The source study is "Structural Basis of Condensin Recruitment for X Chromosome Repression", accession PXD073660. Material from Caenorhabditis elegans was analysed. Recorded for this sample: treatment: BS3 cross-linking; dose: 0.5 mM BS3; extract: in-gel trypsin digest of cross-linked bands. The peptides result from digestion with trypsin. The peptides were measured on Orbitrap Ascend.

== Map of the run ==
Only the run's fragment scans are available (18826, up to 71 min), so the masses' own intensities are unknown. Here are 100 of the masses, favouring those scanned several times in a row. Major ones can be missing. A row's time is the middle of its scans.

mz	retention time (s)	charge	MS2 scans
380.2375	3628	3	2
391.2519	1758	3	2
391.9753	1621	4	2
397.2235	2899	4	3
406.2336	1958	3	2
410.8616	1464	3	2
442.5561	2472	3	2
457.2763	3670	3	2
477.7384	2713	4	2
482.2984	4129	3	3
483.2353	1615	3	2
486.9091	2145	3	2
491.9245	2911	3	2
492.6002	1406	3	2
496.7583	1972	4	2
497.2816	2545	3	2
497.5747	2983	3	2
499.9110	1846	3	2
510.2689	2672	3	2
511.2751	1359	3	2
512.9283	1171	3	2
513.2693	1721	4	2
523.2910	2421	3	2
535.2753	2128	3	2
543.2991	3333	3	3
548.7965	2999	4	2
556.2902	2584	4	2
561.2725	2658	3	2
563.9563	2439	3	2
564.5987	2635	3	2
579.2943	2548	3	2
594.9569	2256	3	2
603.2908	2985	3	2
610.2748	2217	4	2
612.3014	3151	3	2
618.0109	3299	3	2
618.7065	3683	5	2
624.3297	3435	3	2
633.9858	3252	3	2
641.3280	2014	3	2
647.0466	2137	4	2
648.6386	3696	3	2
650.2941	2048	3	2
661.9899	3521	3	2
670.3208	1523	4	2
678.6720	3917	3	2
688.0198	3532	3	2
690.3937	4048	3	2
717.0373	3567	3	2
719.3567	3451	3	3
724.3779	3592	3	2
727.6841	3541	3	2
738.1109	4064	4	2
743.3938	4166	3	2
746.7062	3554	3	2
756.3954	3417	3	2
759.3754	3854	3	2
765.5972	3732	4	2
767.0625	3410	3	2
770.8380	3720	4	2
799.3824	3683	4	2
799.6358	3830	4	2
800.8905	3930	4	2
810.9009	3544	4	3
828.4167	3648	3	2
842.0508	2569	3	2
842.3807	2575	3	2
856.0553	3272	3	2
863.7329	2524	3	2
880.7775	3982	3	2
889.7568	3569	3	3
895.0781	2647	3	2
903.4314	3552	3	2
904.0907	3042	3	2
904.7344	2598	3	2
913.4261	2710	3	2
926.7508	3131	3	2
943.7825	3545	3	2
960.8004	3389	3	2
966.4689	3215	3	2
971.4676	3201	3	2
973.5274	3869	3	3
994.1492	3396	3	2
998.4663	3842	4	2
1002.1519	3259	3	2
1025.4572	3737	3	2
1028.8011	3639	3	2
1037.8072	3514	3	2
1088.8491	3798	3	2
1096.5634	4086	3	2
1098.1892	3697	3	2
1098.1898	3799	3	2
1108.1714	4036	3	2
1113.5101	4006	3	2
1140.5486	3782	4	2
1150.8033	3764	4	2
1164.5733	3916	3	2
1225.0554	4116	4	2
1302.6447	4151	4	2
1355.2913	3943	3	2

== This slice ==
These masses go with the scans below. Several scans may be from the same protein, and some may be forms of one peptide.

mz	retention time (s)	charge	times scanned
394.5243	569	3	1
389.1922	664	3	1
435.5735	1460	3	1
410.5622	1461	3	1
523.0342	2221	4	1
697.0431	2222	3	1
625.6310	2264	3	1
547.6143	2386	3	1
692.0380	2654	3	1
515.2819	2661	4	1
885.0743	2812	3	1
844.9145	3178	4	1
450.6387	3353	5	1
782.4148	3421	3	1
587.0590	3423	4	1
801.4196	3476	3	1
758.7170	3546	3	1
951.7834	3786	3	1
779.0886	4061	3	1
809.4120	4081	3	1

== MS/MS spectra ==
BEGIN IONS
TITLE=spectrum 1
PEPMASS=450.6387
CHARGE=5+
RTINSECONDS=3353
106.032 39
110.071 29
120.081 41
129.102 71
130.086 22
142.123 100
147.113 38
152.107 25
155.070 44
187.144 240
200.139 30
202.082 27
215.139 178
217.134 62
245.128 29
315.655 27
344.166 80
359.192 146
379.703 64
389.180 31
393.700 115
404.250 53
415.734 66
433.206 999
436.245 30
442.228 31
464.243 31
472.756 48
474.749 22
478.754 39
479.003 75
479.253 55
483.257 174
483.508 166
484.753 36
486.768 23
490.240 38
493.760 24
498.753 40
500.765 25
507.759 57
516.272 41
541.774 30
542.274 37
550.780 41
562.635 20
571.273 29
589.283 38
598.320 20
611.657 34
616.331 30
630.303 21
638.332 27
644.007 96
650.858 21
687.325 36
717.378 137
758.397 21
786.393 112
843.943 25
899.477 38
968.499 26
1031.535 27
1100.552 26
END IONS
Assigned peaks: none
Peptide: unknown

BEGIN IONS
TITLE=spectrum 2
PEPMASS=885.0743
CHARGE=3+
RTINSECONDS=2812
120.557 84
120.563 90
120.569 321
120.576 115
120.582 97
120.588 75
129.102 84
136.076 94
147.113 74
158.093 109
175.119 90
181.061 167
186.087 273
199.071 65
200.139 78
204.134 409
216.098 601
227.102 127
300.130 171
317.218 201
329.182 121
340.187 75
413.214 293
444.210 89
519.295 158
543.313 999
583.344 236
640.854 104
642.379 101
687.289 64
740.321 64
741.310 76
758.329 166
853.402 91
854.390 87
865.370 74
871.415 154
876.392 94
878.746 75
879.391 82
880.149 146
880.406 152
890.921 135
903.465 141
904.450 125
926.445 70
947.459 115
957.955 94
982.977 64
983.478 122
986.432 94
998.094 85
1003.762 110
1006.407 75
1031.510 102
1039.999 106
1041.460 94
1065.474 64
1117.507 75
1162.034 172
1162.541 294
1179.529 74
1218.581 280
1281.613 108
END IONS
Assigned peaks:
mz,ion
543.313,y5+
216.098,b2+
204.134,y2+
186.087,int NA
317.218,y3+
758.329,b7+
871.415,b8+
903.465,y8+
227.102,int PE
329.182,b3+
158.093,int NA-CO
1281.613,y11+
1031.510,y9+
642.379,y6+
986.432,b9+
136.076,Imm-Y
853.402,b8-H2O+
444.210,b4+
854.390,b8-NH3+
129.102,y1-H2O+
879.391,parent-NH3+++
741.310,b7-NH3+
340.187,int PEI
147.113,y1+
199.071,b2-NH3+
687.289,b6+
740.321,b7-H2O+
Peptide: SQLDENAIDEQESYQNM[+15.9949]VPEIGK
Probability: 0.75

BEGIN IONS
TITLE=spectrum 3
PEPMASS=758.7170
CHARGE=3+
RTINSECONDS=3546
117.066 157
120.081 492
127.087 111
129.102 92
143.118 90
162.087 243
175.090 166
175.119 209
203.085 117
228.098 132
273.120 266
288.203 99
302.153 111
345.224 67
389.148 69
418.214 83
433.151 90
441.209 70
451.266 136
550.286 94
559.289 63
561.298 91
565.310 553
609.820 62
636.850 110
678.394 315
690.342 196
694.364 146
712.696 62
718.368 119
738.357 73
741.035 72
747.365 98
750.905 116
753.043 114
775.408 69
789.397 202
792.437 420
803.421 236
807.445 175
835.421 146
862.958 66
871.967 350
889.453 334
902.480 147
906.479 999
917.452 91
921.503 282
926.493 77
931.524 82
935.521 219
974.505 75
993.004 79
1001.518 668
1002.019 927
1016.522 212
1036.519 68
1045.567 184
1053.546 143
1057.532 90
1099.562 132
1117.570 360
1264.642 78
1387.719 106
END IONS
Assigned peaks:
mz,ion
1002.019,y17++ M+1
1001.518,y17++
871.967,y15++
921.503,y16++
273.120,b2+
803.421,y7+
175.119,y1+
690.342,y6+
1045.567,y9+
807.445,y14++
117.066,a1+
694.364,y12++
750.905,y13++
753.043,parent-NH3+++
636.850,y11++
1387.719,y12+
288.203,y2+
561.298,y5+
433.151,b3+
931.524,y8+
993.004,y17-NH3++
389.148,int C[+57.0215]VE
345.224,y3+
862.958,y15-H2O++
Peptide: [+57.0215]-SQC[+57.0215]VELIDNINKIESEGLR
Probability: 0.50
Protein: Condensin complex subunit 1 (dpy-28, Q9U2M1), if the peptide is right

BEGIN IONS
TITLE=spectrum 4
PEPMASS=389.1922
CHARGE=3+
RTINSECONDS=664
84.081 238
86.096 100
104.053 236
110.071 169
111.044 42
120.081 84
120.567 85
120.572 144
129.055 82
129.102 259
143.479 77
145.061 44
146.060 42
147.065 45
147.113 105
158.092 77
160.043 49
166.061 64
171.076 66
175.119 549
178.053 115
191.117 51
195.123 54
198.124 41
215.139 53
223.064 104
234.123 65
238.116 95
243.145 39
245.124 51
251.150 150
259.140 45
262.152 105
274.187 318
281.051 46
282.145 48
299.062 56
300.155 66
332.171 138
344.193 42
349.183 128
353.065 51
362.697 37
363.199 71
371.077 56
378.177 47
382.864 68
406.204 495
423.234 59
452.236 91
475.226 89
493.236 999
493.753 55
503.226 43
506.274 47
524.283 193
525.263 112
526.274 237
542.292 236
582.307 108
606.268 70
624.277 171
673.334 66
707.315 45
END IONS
Assigned peaks:
mz,ion
493.236,y5+
175.119,y1+
406.204,y4+
84.081,Imm-K-NH3
104.053,Imm-M
542.292,b5+
524.283,b5-H2O+
624.277,y6+
349.183,y3+
525.263,b5-NH3+
262.152,y2+
238.116,y5-H2O++
475.226,y5-H2O+
158.092,y1-NH3+
606.268,y6-H2O+
673.334,b6+
300.155,int PTT
423.234,b4-H2O+
245.124,y2-NH3+
282.145,int PTT-H2O
707.315,y7-H2O+
145.061,int SG
243.145,b2+
Peptide: KNPTTMSGSSR
Probability: 0.99
Protein: Condensin complex subunit 1 (dpy-28, Q9U2M1)

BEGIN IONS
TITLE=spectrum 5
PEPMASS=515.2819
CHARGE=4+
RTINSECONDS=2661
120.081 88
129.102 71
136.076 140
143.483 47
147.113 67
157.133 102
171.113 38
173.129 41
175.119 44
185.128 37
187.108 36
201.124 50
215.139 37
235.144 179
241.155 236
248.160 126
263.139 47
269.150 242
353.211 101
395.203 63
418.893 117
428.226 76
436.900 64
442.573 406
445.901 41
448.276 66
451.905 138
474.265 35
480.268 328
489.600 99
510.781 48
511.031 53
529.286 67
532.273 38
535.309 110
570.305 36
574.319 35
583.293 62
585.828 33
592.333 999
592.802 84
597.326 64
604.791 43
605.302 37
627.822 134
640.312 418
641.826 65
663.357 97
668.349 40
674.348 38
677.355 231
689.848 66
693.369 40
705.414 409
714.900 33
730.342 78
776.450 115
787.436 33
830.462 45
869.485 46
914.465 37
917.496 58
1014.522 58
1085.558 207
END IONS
Assigned peaks:
mz,ion
592.333,y6+
705.414,y7+
269.150,b2+
241.155,a2+
677.355,b12++
451.905,b12+++
248.160,y2+
776.450,y8+
535.309,y5+
157.133,int AI-CO
353.211,y7++
489.600,b13+++
428.226,b11+++
129.102,y1-H2O+
147.113,y1+
448.276,y4+
597.326,y17+++
395.203,b10+++
583.293,b10-H2O++
511.031,parent-H2O++++ M+1
201.124,int SI
510.781,parent-H2O++++
173.129,int SI-CO
668.349,b12-H2O++
171.113,int GL
185.128,int AI
215.139,int IT
574.319,y6-H2O+
Peptide: [+26.0157]-IESEGLRKEDVAIGSSITK
Probability: 0.85
Protein: Condensin complex subunit 1 (dpy-28, Q9U2M1)

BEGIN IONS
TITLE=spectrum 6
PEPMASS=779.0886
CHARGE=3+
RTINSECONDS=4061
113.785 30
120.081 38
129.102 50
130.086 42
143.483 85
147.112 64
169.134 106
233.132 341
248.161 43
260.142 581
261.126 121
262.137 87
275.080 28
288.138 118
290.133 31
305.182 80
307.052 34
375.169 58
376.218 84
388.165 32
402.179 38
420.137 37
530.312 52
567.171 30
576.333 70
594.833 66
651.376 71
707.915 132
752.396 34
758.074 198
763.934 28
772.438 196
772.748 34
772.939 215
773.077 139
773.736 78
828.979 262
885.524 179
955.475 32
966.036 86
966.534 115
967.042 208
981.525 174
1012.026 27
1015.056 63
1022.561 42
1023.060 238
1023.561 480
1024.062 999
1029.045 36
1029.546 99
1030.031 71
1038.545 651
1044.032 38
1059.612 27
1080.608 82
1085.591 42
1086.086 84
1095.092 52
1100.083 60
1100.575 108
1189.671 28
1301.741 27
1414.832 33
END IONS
Assigned peaks: none
Peptide: no peptide assigned

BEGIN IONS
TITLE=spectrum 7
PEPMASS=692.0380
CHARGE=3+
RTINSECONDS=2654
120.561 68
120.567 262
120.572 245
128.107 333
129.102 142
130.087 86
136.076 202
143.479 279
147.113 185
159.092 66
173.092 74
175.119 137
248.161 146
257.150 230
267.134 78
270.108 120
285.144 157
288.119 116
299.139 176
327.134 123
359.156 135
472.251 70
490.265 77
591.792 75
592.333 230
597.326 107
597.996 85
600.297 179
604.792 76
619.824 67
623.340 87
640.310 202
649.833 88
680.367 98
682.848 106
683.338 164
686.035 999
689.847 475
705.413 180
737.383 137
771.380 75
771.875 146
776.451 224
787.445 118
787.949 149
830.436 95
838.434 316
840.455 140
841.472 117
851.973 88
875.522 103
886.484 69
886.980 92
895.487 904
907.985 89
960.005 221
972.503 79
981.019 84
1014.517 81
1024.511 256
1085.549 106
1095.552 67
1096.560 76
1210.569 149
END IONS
Against scan 5, this peptide measures about 15.99 Da heavier. Shared peaks include that scan's y1+, y2+, y6+, y7+, y8+ and y17+++. Moved by the same mass: that scan's b2+ to 285.144.
Assigned peaks:
mz,ion
686.035,parent-H2O+++
895.487,y17++
128.107,a1+
592.333,y6+
257.150,a2+
776.451,y8+
960.005,y18++
147.113,y1+
705.413,y7+
600.297,b10++
285.144,b2+
787.949,y15++ M+1
248.161,y2+
129.102,y1-H2O+
787.445,y15++
597.326,y17+++
875.522,y9+
886.980,y17-NH3++
649.833,b11++
851.973,y16++
130.087,y1-NH3+
267.134,b2-H2O+
591.792,b10-NH3++
886.484,y17-H2O++
Peptide: [+42.0106]-IESEGLRKEDVAIGSSITK
Probability: 0.80
Protein: Condensin complex subunit 1 (dpy-28, Q9U2M1), if the peptide is right

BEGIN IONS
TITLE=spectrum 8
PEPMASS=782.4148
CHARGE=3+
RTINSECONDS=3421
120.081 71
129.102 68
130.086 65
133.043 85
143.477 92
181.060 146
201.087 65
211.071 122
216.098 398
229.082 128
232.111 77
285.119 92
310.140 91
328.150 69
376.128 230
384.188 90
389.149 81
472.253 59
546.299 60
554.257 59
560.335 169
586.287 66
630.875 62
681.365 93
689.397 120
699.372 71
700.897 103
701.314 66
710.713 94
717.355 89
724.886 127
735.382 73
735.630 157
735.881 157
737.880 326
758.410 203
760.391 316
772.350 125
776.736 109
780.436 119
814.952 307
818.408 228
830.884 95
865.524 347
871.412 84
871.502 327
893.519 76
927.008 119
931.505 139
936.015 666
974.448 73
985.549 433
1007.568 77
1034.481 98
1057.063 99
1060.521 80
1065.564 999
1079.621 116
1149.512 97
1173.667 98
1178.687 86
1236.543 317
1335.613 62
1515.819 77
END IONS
Assigned peaks:
mz,ion
1065.564,y18++
936.015,y16++
985.549,y17++
216.098,b2+
871.502,y15++
814.952,y14++
376.128,b3+
758.410,y13++
689.397,y6+
927.008,y16-H2O++
776.736,parent-NH3+++
700.897,y12++
1173.667,y10+
710.713,y18+++
133.043,Imm-C(cam)
389.149,int C[+57.0215]VE
1515.819,y13+
129.102,y1-H2O+
130.086,y1-NH3+
Peptide: SQC[+57.0215]VELIDNINKIESEGLRK
Probability: 0.90
Protein: Condensin complex subunit 1 (dpy-28, Q9U2M1)

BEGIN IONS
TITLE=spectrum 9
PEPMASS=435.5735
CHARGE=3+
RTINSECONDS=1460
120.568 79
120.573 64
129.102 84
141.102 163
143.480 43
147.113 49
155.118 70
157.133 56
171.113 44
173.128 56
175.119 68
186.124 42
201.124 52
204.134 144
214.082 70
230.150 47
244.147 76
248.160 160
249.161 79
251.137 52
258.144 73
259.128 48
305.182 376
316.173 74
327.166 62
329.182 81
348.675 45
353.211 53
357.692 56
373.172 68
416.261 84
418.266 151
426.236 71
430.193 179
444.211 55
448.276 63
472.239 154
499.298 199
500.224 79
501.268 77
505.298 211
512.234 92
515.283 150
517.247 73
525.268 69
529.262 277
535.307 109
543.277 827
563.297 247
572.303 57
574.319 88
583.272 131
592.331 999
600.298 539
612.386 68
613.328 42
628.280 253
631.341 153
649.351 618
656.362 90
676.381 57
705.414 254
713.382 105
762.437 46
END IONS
Assigned peaks:
mz,ion
592.331,y5+
543.277,b5+
649.351,y6+
305.182,y2+
505.298,y4+
472.239,b4+
631.341,y6-H2O+
418.266,y3+
515.283,y10-H2O++
204.134,y1+
713.382,b7+
656.362,b6+
574.319,y5-H2O+
329.182,int AIGS
244.147,y4-H2O++
316.173,y6-H2O++
258.144,b2+
525.268,b5-H2O+
373.172,b3+
201.124,y3-NH3++
230.150,a2+
762.437,y7+
171.113,int VA
186.124,y1-H2O+
Peptide: KEDVAIGSSITK[+57.0215]
Probability: 0.60
Protein: Condensin complex subunit 1 (dpy-28, Q9U2M1), if the peptide is right

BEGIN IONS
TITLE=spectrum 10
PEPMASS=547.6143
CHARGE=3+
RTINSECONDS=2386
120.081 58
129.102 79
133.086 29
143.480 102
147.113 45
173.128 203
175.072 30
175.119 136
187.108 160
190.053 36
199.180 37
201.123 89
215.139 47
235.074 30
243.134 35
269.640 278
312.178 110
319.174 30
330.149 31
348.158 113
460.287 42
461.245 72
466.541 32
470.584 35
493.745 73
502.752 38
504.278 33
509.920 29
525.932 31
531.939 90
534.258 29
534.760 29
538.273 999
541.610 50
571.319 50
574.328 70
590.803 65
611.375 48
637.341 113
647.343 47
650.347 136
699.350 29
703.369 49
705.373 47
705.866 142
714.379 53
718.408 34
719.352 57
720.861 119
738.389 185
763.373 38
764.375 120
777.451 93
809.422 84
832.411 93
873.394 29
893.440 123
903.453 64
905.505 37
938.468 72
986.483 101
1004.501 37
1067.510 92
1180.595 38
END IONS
Assigned peaks:
mz,ion
538.273,y4+
269.640,y4++
173.128,a2+
738.389,y6+
175.119,y1+
764.375,y13++
720.861,y12++
348.158,b3+
637.341,y5+
312.178,y2+
986.483,b9-H2O+
832.411,b7+
1067.510,y9+
201.123,b2+
809.422,y7+
938.468,y8+
461.245,b4+
574.328,b5+
590.803,y10++
903.453,b8+
541.610,parent-H2O+++
703.369,b6+
647.343,y11++
215.139,int IE-CO
1180.595,y10+
1004.501,b9+
243.134,int IE
330.149,b3-H2O+
319.174,y5++
235.074,int SM[+15.9949]
509.920,y13+++
534.760,y9++ M+1
534.258,y9++
Peptide: LSM[+15.9949]IIEEATVPEHR
Probability: 0.75

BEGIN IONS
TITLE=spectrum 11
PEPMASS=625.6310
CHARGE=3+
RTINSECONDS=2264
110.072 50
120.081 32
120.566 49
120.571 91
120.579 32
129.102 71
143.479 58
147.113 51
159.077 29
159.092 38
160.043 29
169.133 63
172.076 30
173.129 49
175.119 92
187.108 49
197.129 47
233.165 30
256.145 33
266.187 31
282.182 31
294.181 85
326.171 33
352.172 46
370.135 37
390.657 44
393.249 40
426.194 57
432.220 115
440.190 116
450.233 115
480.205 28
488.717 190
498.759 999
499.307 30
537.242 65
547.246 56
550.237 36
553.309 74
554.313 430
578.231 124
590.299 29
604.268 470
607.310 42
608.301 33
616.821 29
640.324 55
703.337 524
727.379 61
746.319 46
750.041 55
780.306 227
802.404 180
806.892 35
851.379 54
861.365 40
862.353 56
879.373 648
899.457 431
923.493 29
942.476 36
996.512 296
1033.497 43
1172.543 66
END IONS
Assigned peaks: none
Peptide: none found

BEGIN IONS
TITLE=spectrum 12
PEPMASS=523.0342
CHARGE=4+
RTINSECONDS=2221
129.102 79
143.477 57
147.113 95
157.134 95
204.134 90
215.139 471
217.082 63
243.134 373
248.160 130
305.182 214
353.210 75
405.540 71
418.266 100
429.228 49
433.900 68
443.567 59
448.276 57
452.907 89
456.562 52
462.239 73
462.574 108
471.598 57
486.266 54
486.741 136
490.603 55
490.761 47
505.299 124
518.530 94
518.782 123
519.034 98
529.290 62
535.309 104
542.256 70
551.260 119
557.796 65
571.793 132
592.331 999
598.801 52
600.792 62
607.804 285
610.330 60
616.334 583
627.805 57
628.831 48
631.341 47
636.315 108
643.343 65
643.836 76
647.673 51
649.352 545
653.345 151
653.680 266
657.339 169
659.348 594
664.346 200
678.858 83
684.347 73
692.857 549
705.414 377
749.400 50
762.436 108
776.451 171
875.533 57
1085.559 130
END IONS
Assigned peaks:
mz,ion
592.331,y6+
659.348,y18+++
616.334,y17+++
692.857,b12++
215.139,a2+
705.414,y7+
243.134,b2+
607.804,b10++
776.451,y8+
657.339,b11++
248.160,y2+
518.782,parent-NH3++++
462.574,b12+++ M+1
535.309,y5+
519.034,parent-NH3++++ M+1
147.113,y1+
518.530,parent-H2O++++
129.102,y1-H2O+
353.210,y7++
684.347,b12-NH3++
462.239,b12+++
405.540,b10+++
217.082,int ES
448.276,y4+
598.801,b10-H2O++
749.400,b13++
Peptide: IESEGLRK[+57.0215]EDVAIGSSITK
Probability: 0.30
Also possible: IESEGLRKED[+57.0215]VAIGSSITK - 0.15; IESEGLRKE[+57.0215]DVAIGSSITK - 0.10; IESE[+57.0215]GLRKEDVAIGSSITK - 0.10
Protein: Condensin complex subunit 1 (dpy-28, Q9U2M1), if the peptide is right

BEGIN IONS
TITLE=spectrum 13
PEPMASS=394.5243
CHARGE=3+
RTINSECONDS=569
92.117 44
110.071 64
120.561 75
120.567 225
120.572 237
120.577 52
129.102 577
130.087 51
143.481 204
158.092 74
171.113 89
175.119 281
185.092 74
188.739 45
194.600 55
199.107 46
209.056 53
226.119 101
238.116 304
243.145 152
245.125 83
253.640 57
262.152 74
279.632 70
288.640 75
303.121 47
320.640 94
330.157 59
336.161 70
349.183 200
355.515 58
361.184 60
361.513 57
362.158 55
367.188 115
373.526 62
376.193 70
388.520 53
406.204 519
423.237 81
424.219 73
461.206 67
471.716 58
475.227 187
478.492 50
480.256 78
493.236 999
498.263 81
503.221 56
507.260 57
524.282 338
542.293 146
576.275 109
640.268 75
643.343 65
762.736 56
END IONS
Against scan 4, this peptide measures about 16.00 Da heavier. Recurring here: that scan's b2+, b5+, y1+, y2+, y3+, y4+ and y5+. Shifted by that mass: that scan's y6+ to 640.268.
Assigned peaks:
mz,ion
493.236,y5+
406.204,y4+
524.282,b5-H2O+
238.116,y5-H2O++
175.119,y1+
349.183,y3+
475.227,y5-H2O+
243.145,b2+
542.293,b5+
576.275,y6-CH4SO+
226.119,b2-NH3+
320.640,y6++
171.113,int PT-CO
245.125,y2-NH3+
423.237,b4-H2O+
640.268,y6+
288.640,y6-CH4SO++
158.092,y1-NH3+
262.152,y2+
424.219,b4-NH3+
336.161,b6-H2O++
461.206,y9-H2O++
194.600,y4-H2O++
362.158,y7-H2O++
388.520,parent-H2O+++
199.107,int PT
Peptide: KNPTTM[+15.9949]SGSSR
Probability: 0.99
Protein: Condensin complex subunit 1 (dpy-28, Q9U2M1)

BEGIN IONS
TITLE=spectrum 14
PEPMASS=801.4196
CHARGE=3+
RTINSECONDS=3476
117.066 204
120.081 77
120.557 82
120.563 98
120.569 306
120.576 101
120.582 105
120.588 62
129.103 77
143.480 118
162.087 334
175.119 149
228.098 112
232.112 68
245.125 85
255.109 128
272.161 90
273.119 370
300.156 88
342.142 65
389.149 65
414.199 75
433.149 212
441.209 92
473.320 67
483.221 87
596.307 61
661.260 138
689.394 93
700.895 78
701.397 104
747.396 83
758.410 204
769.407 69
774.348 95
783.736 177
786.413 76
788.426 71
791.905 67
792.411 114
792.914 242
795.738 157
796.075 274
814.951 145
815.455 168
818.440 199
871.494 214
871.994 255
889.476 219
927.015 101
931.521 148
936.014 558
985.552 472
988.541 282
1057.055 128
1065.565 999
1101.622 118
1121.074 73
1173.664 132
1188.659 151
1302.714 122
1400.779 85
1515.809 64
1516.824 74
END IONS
Compared with scan 8, this peptide measures about 57.01 Da heavier. The peaks in common include that scan's y12++, y13+, y13++, y14++, y15++, y16++, y17++ and y18++. Shifted by that mass: that scan's b2+ to 273.119, b3+ to 433.149.
Assigned peaks:
mz,ion
1065.565,y18++
936.014,y16++
985.552,y17++
273.119,b2+
796.075,parent-NH3+++ M+1
871.994,y15++ M+1
792.914,b13++
871.494,y15++
433.149,b3+
117.066,a1+
758.410,y13++
818.440,y7+
815.455,y14++ M+1
795.738,parent-NH3+++
931.521,y8+
814.951,y14++
661.260,b5+
1173.664,y10+
1057.055,y18-NH3++
255.109,b2-H2O+
701.397,y12++ M+1
927.015,y16-H2O++
774.348,b6+
689.394,y6+
300.156,int EGL
245.125,a2+
1400.779,y12+
700.895,y12++
129.103,y1-H2O+
1516.824,y13+ M+1
1121.074,y19-NH3++
473.320,y4+
389.149,int C[+57.0215]VE
1515.809,y13+
Peptide: [+57.0215]-SQC[+57.0215]VELIDNINKIESEGLRK
Probability: 0.70
Protein: Condensin complex subunit 1 (dpy-28, Q9U2M1), if the peptide is right

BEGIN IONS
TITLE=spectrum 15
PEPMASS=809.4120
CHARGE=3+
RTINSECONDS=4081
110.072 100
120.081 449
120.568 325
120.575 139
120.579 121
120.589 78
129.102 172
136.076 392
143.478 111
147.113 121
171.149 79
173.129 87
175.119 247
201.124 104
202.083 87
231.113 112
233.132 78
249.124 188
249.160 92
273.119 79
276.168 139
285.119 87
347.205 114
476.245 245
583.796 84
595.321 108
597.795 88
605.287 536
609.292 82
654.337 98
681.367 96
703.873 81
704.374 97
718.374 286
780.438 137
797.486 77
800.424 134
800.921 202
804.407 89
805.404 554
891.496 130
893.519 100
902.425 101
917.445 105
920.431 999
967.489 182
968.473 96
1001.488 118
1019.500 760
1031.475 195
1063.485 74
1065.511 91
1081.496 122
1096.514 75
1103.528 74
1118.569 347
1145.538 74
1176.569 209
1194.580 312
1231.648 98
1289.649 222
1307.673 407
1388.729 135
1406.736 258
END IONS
Assigned peaks: none
Peptide: unknown

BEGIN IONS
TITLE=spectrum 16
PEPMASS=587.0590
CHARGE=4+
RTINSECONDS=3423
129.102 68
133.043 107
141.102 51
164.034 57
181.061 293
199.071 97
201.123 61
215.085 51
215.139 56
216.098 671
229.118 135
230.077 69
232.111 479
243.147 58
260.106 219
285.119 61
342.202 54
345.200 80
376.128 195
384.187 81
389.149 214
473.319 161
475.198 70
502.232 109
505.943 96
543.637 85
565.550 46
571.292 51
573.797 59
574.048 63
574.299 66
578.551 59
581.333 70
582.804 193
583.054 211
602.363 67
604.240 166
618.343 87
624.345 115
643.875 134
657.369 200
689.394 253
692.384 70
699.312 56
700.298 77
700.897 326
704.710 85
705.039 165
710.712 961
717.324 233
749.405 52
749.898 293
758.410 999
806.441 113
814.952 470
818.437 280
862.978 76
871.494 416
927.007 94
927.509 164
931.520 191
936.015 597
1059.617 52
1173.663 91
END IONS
Same neutral mass as scan 8, at another charge and at about the same time. Recurring here: that scan's y6+, y10+, y12++, y13++, y14++, y15++, y16++ and y18+++.
Assigned peaks:
mz,ion
758.410,y13++
710.712,y18+++
216.098,b2+
936.015,y16++
232.111,int C[+57.0215]V-CO
814.952,y14++
871.494,y15++
700.897,y12++
749.898,y13-NH3++
818.437,y7+
689.394,y6+
717.324,b6+
260.106,int C[+57.0215]V
389.149,int C[+57.0215]VE
583.054,parent-NH3++++ M+1
657.369,y17+++
376.128,b3+
582.804,parent-NH3++++
931.520,y8+
604.240,b5+
927.509,y16-NH3++
473.319,y4+
229.118,int VE
643.875,y11++
624.345,y16+++
806.441,y14-NH3++
502.232,int C[+57.0215]VEL
133.043,Imm-C(cam)
199.071,b2-NH3+
505.943,y13+++
927.007,y16-H2O++
1173.663,y10+
543.637,y14+++
345.200,y6++
700.298,b6-NH3+
862.978,y15-NH3++
581.333,y15+++
692.384,y12-NH3++
475.198,b4+
230.077,int DN
129.102,y1-H2O+
602.363,y5+
201.123,int VE-CO
243.147,int NK
699.312,b6-H2O+
342.202,int VEL
1059.617,y9+
749.405,y13-H2O++
Peptide: SQC[+57.0215]VELIDNINKIESEGLRK
Probability: 0.99
Protein: Condensin complex subunit 1 (dpy-28, Q9U2M1)

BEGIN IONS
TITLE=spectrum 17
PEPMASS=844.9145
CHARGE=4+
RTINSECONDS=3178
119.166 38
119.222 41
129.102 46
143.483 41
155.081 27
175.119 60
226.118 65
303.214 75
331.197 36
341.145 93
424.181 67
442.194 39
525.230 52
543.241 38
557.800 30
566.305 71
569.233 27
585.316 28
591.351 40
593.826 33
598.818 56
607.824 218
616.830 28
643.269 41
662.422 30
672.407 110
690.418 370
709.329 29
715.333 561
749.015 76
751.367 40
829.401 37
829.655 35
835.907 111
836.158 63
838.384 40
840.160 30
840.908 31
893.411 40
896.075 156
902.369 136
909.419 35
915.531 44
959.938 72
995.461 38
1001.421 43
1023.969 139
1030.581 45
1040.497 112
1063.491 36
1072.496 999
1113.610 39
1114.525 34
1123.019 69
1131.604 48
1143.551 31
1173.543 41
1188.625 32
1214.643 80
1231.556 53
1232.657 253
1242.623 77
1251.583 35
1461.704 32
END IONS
Assigned peaks:
mz,ion
959.938,b15++
129.102,y1-H2O+
1173.543,b20++
995.461,y18-H2O++
1188.625,y11+
840.160,parent-H2O++++
Peptide: YEYDVTEARKIWC[+57.0215]FGPDGTGPNLLMDVTK selected as M+1
Probability: 0.45
Protein: Elongation factor 2 (eef-2, P29691), if the peptide is right

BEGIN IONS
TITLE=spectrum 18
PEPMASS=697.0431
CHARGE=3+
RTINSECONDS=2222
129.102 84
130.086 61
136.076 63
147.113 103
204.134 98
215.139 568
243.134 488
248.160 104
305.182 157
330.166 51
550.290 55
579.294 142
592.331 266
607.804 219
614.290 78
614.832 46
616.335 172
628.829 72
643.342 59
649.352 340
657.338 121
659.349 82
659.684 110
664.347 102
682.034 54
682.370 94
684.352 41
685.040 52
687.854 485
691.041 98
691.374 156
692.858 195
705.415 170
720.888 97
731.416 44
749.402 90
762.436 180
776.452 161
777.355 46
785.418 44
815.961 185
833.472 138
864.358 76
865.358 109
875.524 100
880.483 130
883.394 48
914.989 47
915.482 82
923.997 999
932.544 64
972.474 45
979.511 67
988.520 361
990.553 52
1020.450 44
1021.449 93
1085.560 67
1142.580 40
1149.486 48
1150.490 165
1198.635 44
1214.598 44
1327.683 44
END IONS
Relative to scan 5, this peptide measures about 31.01 Da heavier. Shared peaks include scan 5's y1+, y2+, y6+, y7+ and y8+. Moved by the same mass, divided by the ion's charge: that scan's b12++ to 692.858.
Assigned peaks:
mz,ion
923.997,y17++
215.139,a2+
243.134,b2+
988.520,y18++
592.331,y6+
607.804,b10++
692.858,b12++
815.961,y15++
616.335,y17+++
705.415,y7+
776.452,y8+
691.374,parent-NH3+++
880.483,y16++
657.338,b11++
659.684,y18+++ M+1
248.160,y2+
147.113,y1+
875.524,y9+
691.041,parent-H2O+++
749.402,b13++
129.102,y1-H2O+
659.349,y18+++
915.482,y17-NH3++
979.511,y18-H2O++
130.086,y1-NH3+
550.290,b9++
990.553,y10+
330.166,b3+
914.989,y17-H2O++
1214.598,b10+
785.418,b7+
Peptide: IESEGLRK[+57.0215]EDVAIGSSITK
Probability: 0.50
Also possible: IESEGLRKE[+57.0215]DVAIGSSITK - 0.20
Protein: Condensin complex subunit 1 (dpy-28, Q9U2M1), if the peptide is right

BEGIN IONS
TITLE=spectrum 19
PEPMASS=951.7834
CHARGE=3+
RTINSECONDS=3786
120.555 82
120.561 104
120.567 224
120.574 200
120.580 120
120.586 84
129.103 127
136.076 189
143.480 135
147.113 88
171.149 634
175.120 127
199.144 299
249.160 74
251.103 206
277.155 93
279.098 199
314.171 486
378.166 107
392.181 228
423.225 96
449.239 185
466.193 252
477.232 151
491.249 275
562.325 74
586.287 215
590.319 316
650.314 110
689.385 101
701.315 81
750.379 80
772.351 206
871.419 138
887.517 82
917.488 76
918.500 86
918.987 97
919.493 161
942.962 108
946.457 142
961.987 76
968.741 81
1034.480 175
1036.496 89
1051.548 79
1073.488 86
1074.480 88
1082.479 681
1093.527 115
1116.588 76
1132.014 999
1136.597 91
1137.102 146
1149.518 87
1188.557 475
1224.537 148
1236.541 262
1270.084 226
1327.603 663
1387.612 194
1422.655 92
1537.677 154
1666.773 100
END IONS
Assigned peaks: none
Peptide: unassigned

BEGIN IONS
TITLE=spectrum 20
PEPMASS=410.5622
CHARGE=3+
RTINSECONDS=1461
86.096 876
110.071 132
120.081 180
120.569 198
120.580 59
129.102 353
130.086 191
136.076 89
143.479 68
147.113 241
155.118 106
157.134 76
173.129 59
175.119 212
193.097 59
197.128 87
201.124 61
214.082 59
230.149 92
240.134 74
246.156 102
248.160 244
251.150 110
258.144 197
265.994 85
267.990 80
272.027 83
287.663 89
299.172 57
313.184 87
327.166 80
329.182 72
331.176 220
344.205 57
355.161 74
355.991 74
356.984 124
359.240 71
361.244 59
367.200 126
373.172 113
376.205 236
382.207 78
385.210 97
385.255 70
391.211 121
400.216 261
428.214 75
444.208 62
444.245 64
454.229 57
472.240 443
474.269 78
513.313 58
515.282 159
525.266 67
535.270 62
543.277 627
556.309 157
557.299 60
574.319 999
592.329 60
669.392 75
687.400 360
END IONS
Assigned peaks:
mz,ion
574.319,y6+
86.096,Imm-L/I
543.277,b5+
472.240,b4+
687.400,y7+
129.102,y1-H2O+
248.160,y2+
147.113,y1+
120.569,b2-H2O++
258.144,b2+
130.086,y1-NH3+
515.282,a5+
556.309,y6-H2O+
373.172,b3+
230.149,a2+
287.663,y6++
327.166,int IGS[-18.0106]S
669.392,y7-H2O+
240.134,b2-H2O+
355.161,b3-H2O+
525.266,b5-H2O+
444.245,a4+
201.124,int SI
361.244,y3+
173.129,int SI-CO
214.082,int GS[-18.0106]S
454.229,b4-H2O+
344.205,y7++
Peptide: KEDVAIGS[-18.0106]SITK
Probability: 0.45
Also possible: KEDVAIGSS[-18.0106]ITK - 0.45
Protein: Condensin complex subunit 1 (dpy-28, Q9U2M1)

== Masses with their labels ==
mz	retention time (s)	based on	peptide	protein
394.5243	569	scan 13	KNPTTM[+15.9949]SGSSR	dpy-28
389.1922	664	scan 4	KNPTTMSGSSR	dpy-28
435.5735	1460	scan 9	KEDVAIGSSITK[+57.0215] (uncertain)	dpy-28, if the peptide is right
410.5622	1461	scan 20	KEDVAIGS[-18.0106]SITK (site uncertain)	dpy-28
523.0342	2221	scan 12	IESEGLRK[+57.0215]EDVAIGSSITK (only a guess)	dpy-28, if the peptide is right
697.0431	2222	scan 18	IESEGLRK[+57.0215]EDVAIGSSITK (uncertain)	dpy-28, if the peptide is right
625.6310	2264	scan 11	unassigned	-
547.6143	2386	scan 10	LSM[+15.9949]IIEEATVPEHR (uncertain)	-
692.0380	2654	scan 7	[+42.0106]-IESEGLRKEDVAIGSSITK (uncertain)	dpy-28, if the peptide is right
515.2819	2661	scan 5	[+26.0157]-IESEGLRKEDVAIGSSITK	dpy-28
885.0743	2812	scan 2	SQLDENAIDEQESYQNM[+15.9949]VPEIGK (uncertain)	-
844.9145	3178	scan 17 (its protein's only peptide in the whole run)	YEYDVTEARKIWC[+57.0215]FGPDGTGPNLLMDVTK selected as M+1 (only a guess)	eef-2, if the peptide is right (rests on one peptide)
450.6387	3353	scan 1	unassigned	-
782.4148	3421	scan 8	SQC[+57.0215]VELIDNINKIESEGLRK	dpy-28
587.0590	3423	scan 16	SQC[+57.0215]VELIDNINKIESEGLRK	dpy-28
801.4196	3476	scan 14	[+57.0215]-SQC[+57.0215]VELIDNINKIESEGLRK (uncertain)	dpy-28, if the peptide is right
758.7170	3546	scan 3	[+57.0215]-SQC[+57.0215]VELIDNINKIESEGLR (only a guess)	dpy-28, if the peptide is right
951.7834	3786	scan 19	unassigned	-
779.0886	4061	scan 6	unassigned	-
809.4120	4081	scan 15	unassigned	-

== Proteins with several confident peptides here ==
- Scans 4, 5, 8, 13, 16 and 20: 4 peptides of Condensin complex subunit 1 (dpy-28, Q9U2M1). These scans cover residues 1393-1423 and 1430-1440 of its 1499 residues. Scans 3, 7, 9, 12, 14 and 18 may belong here too.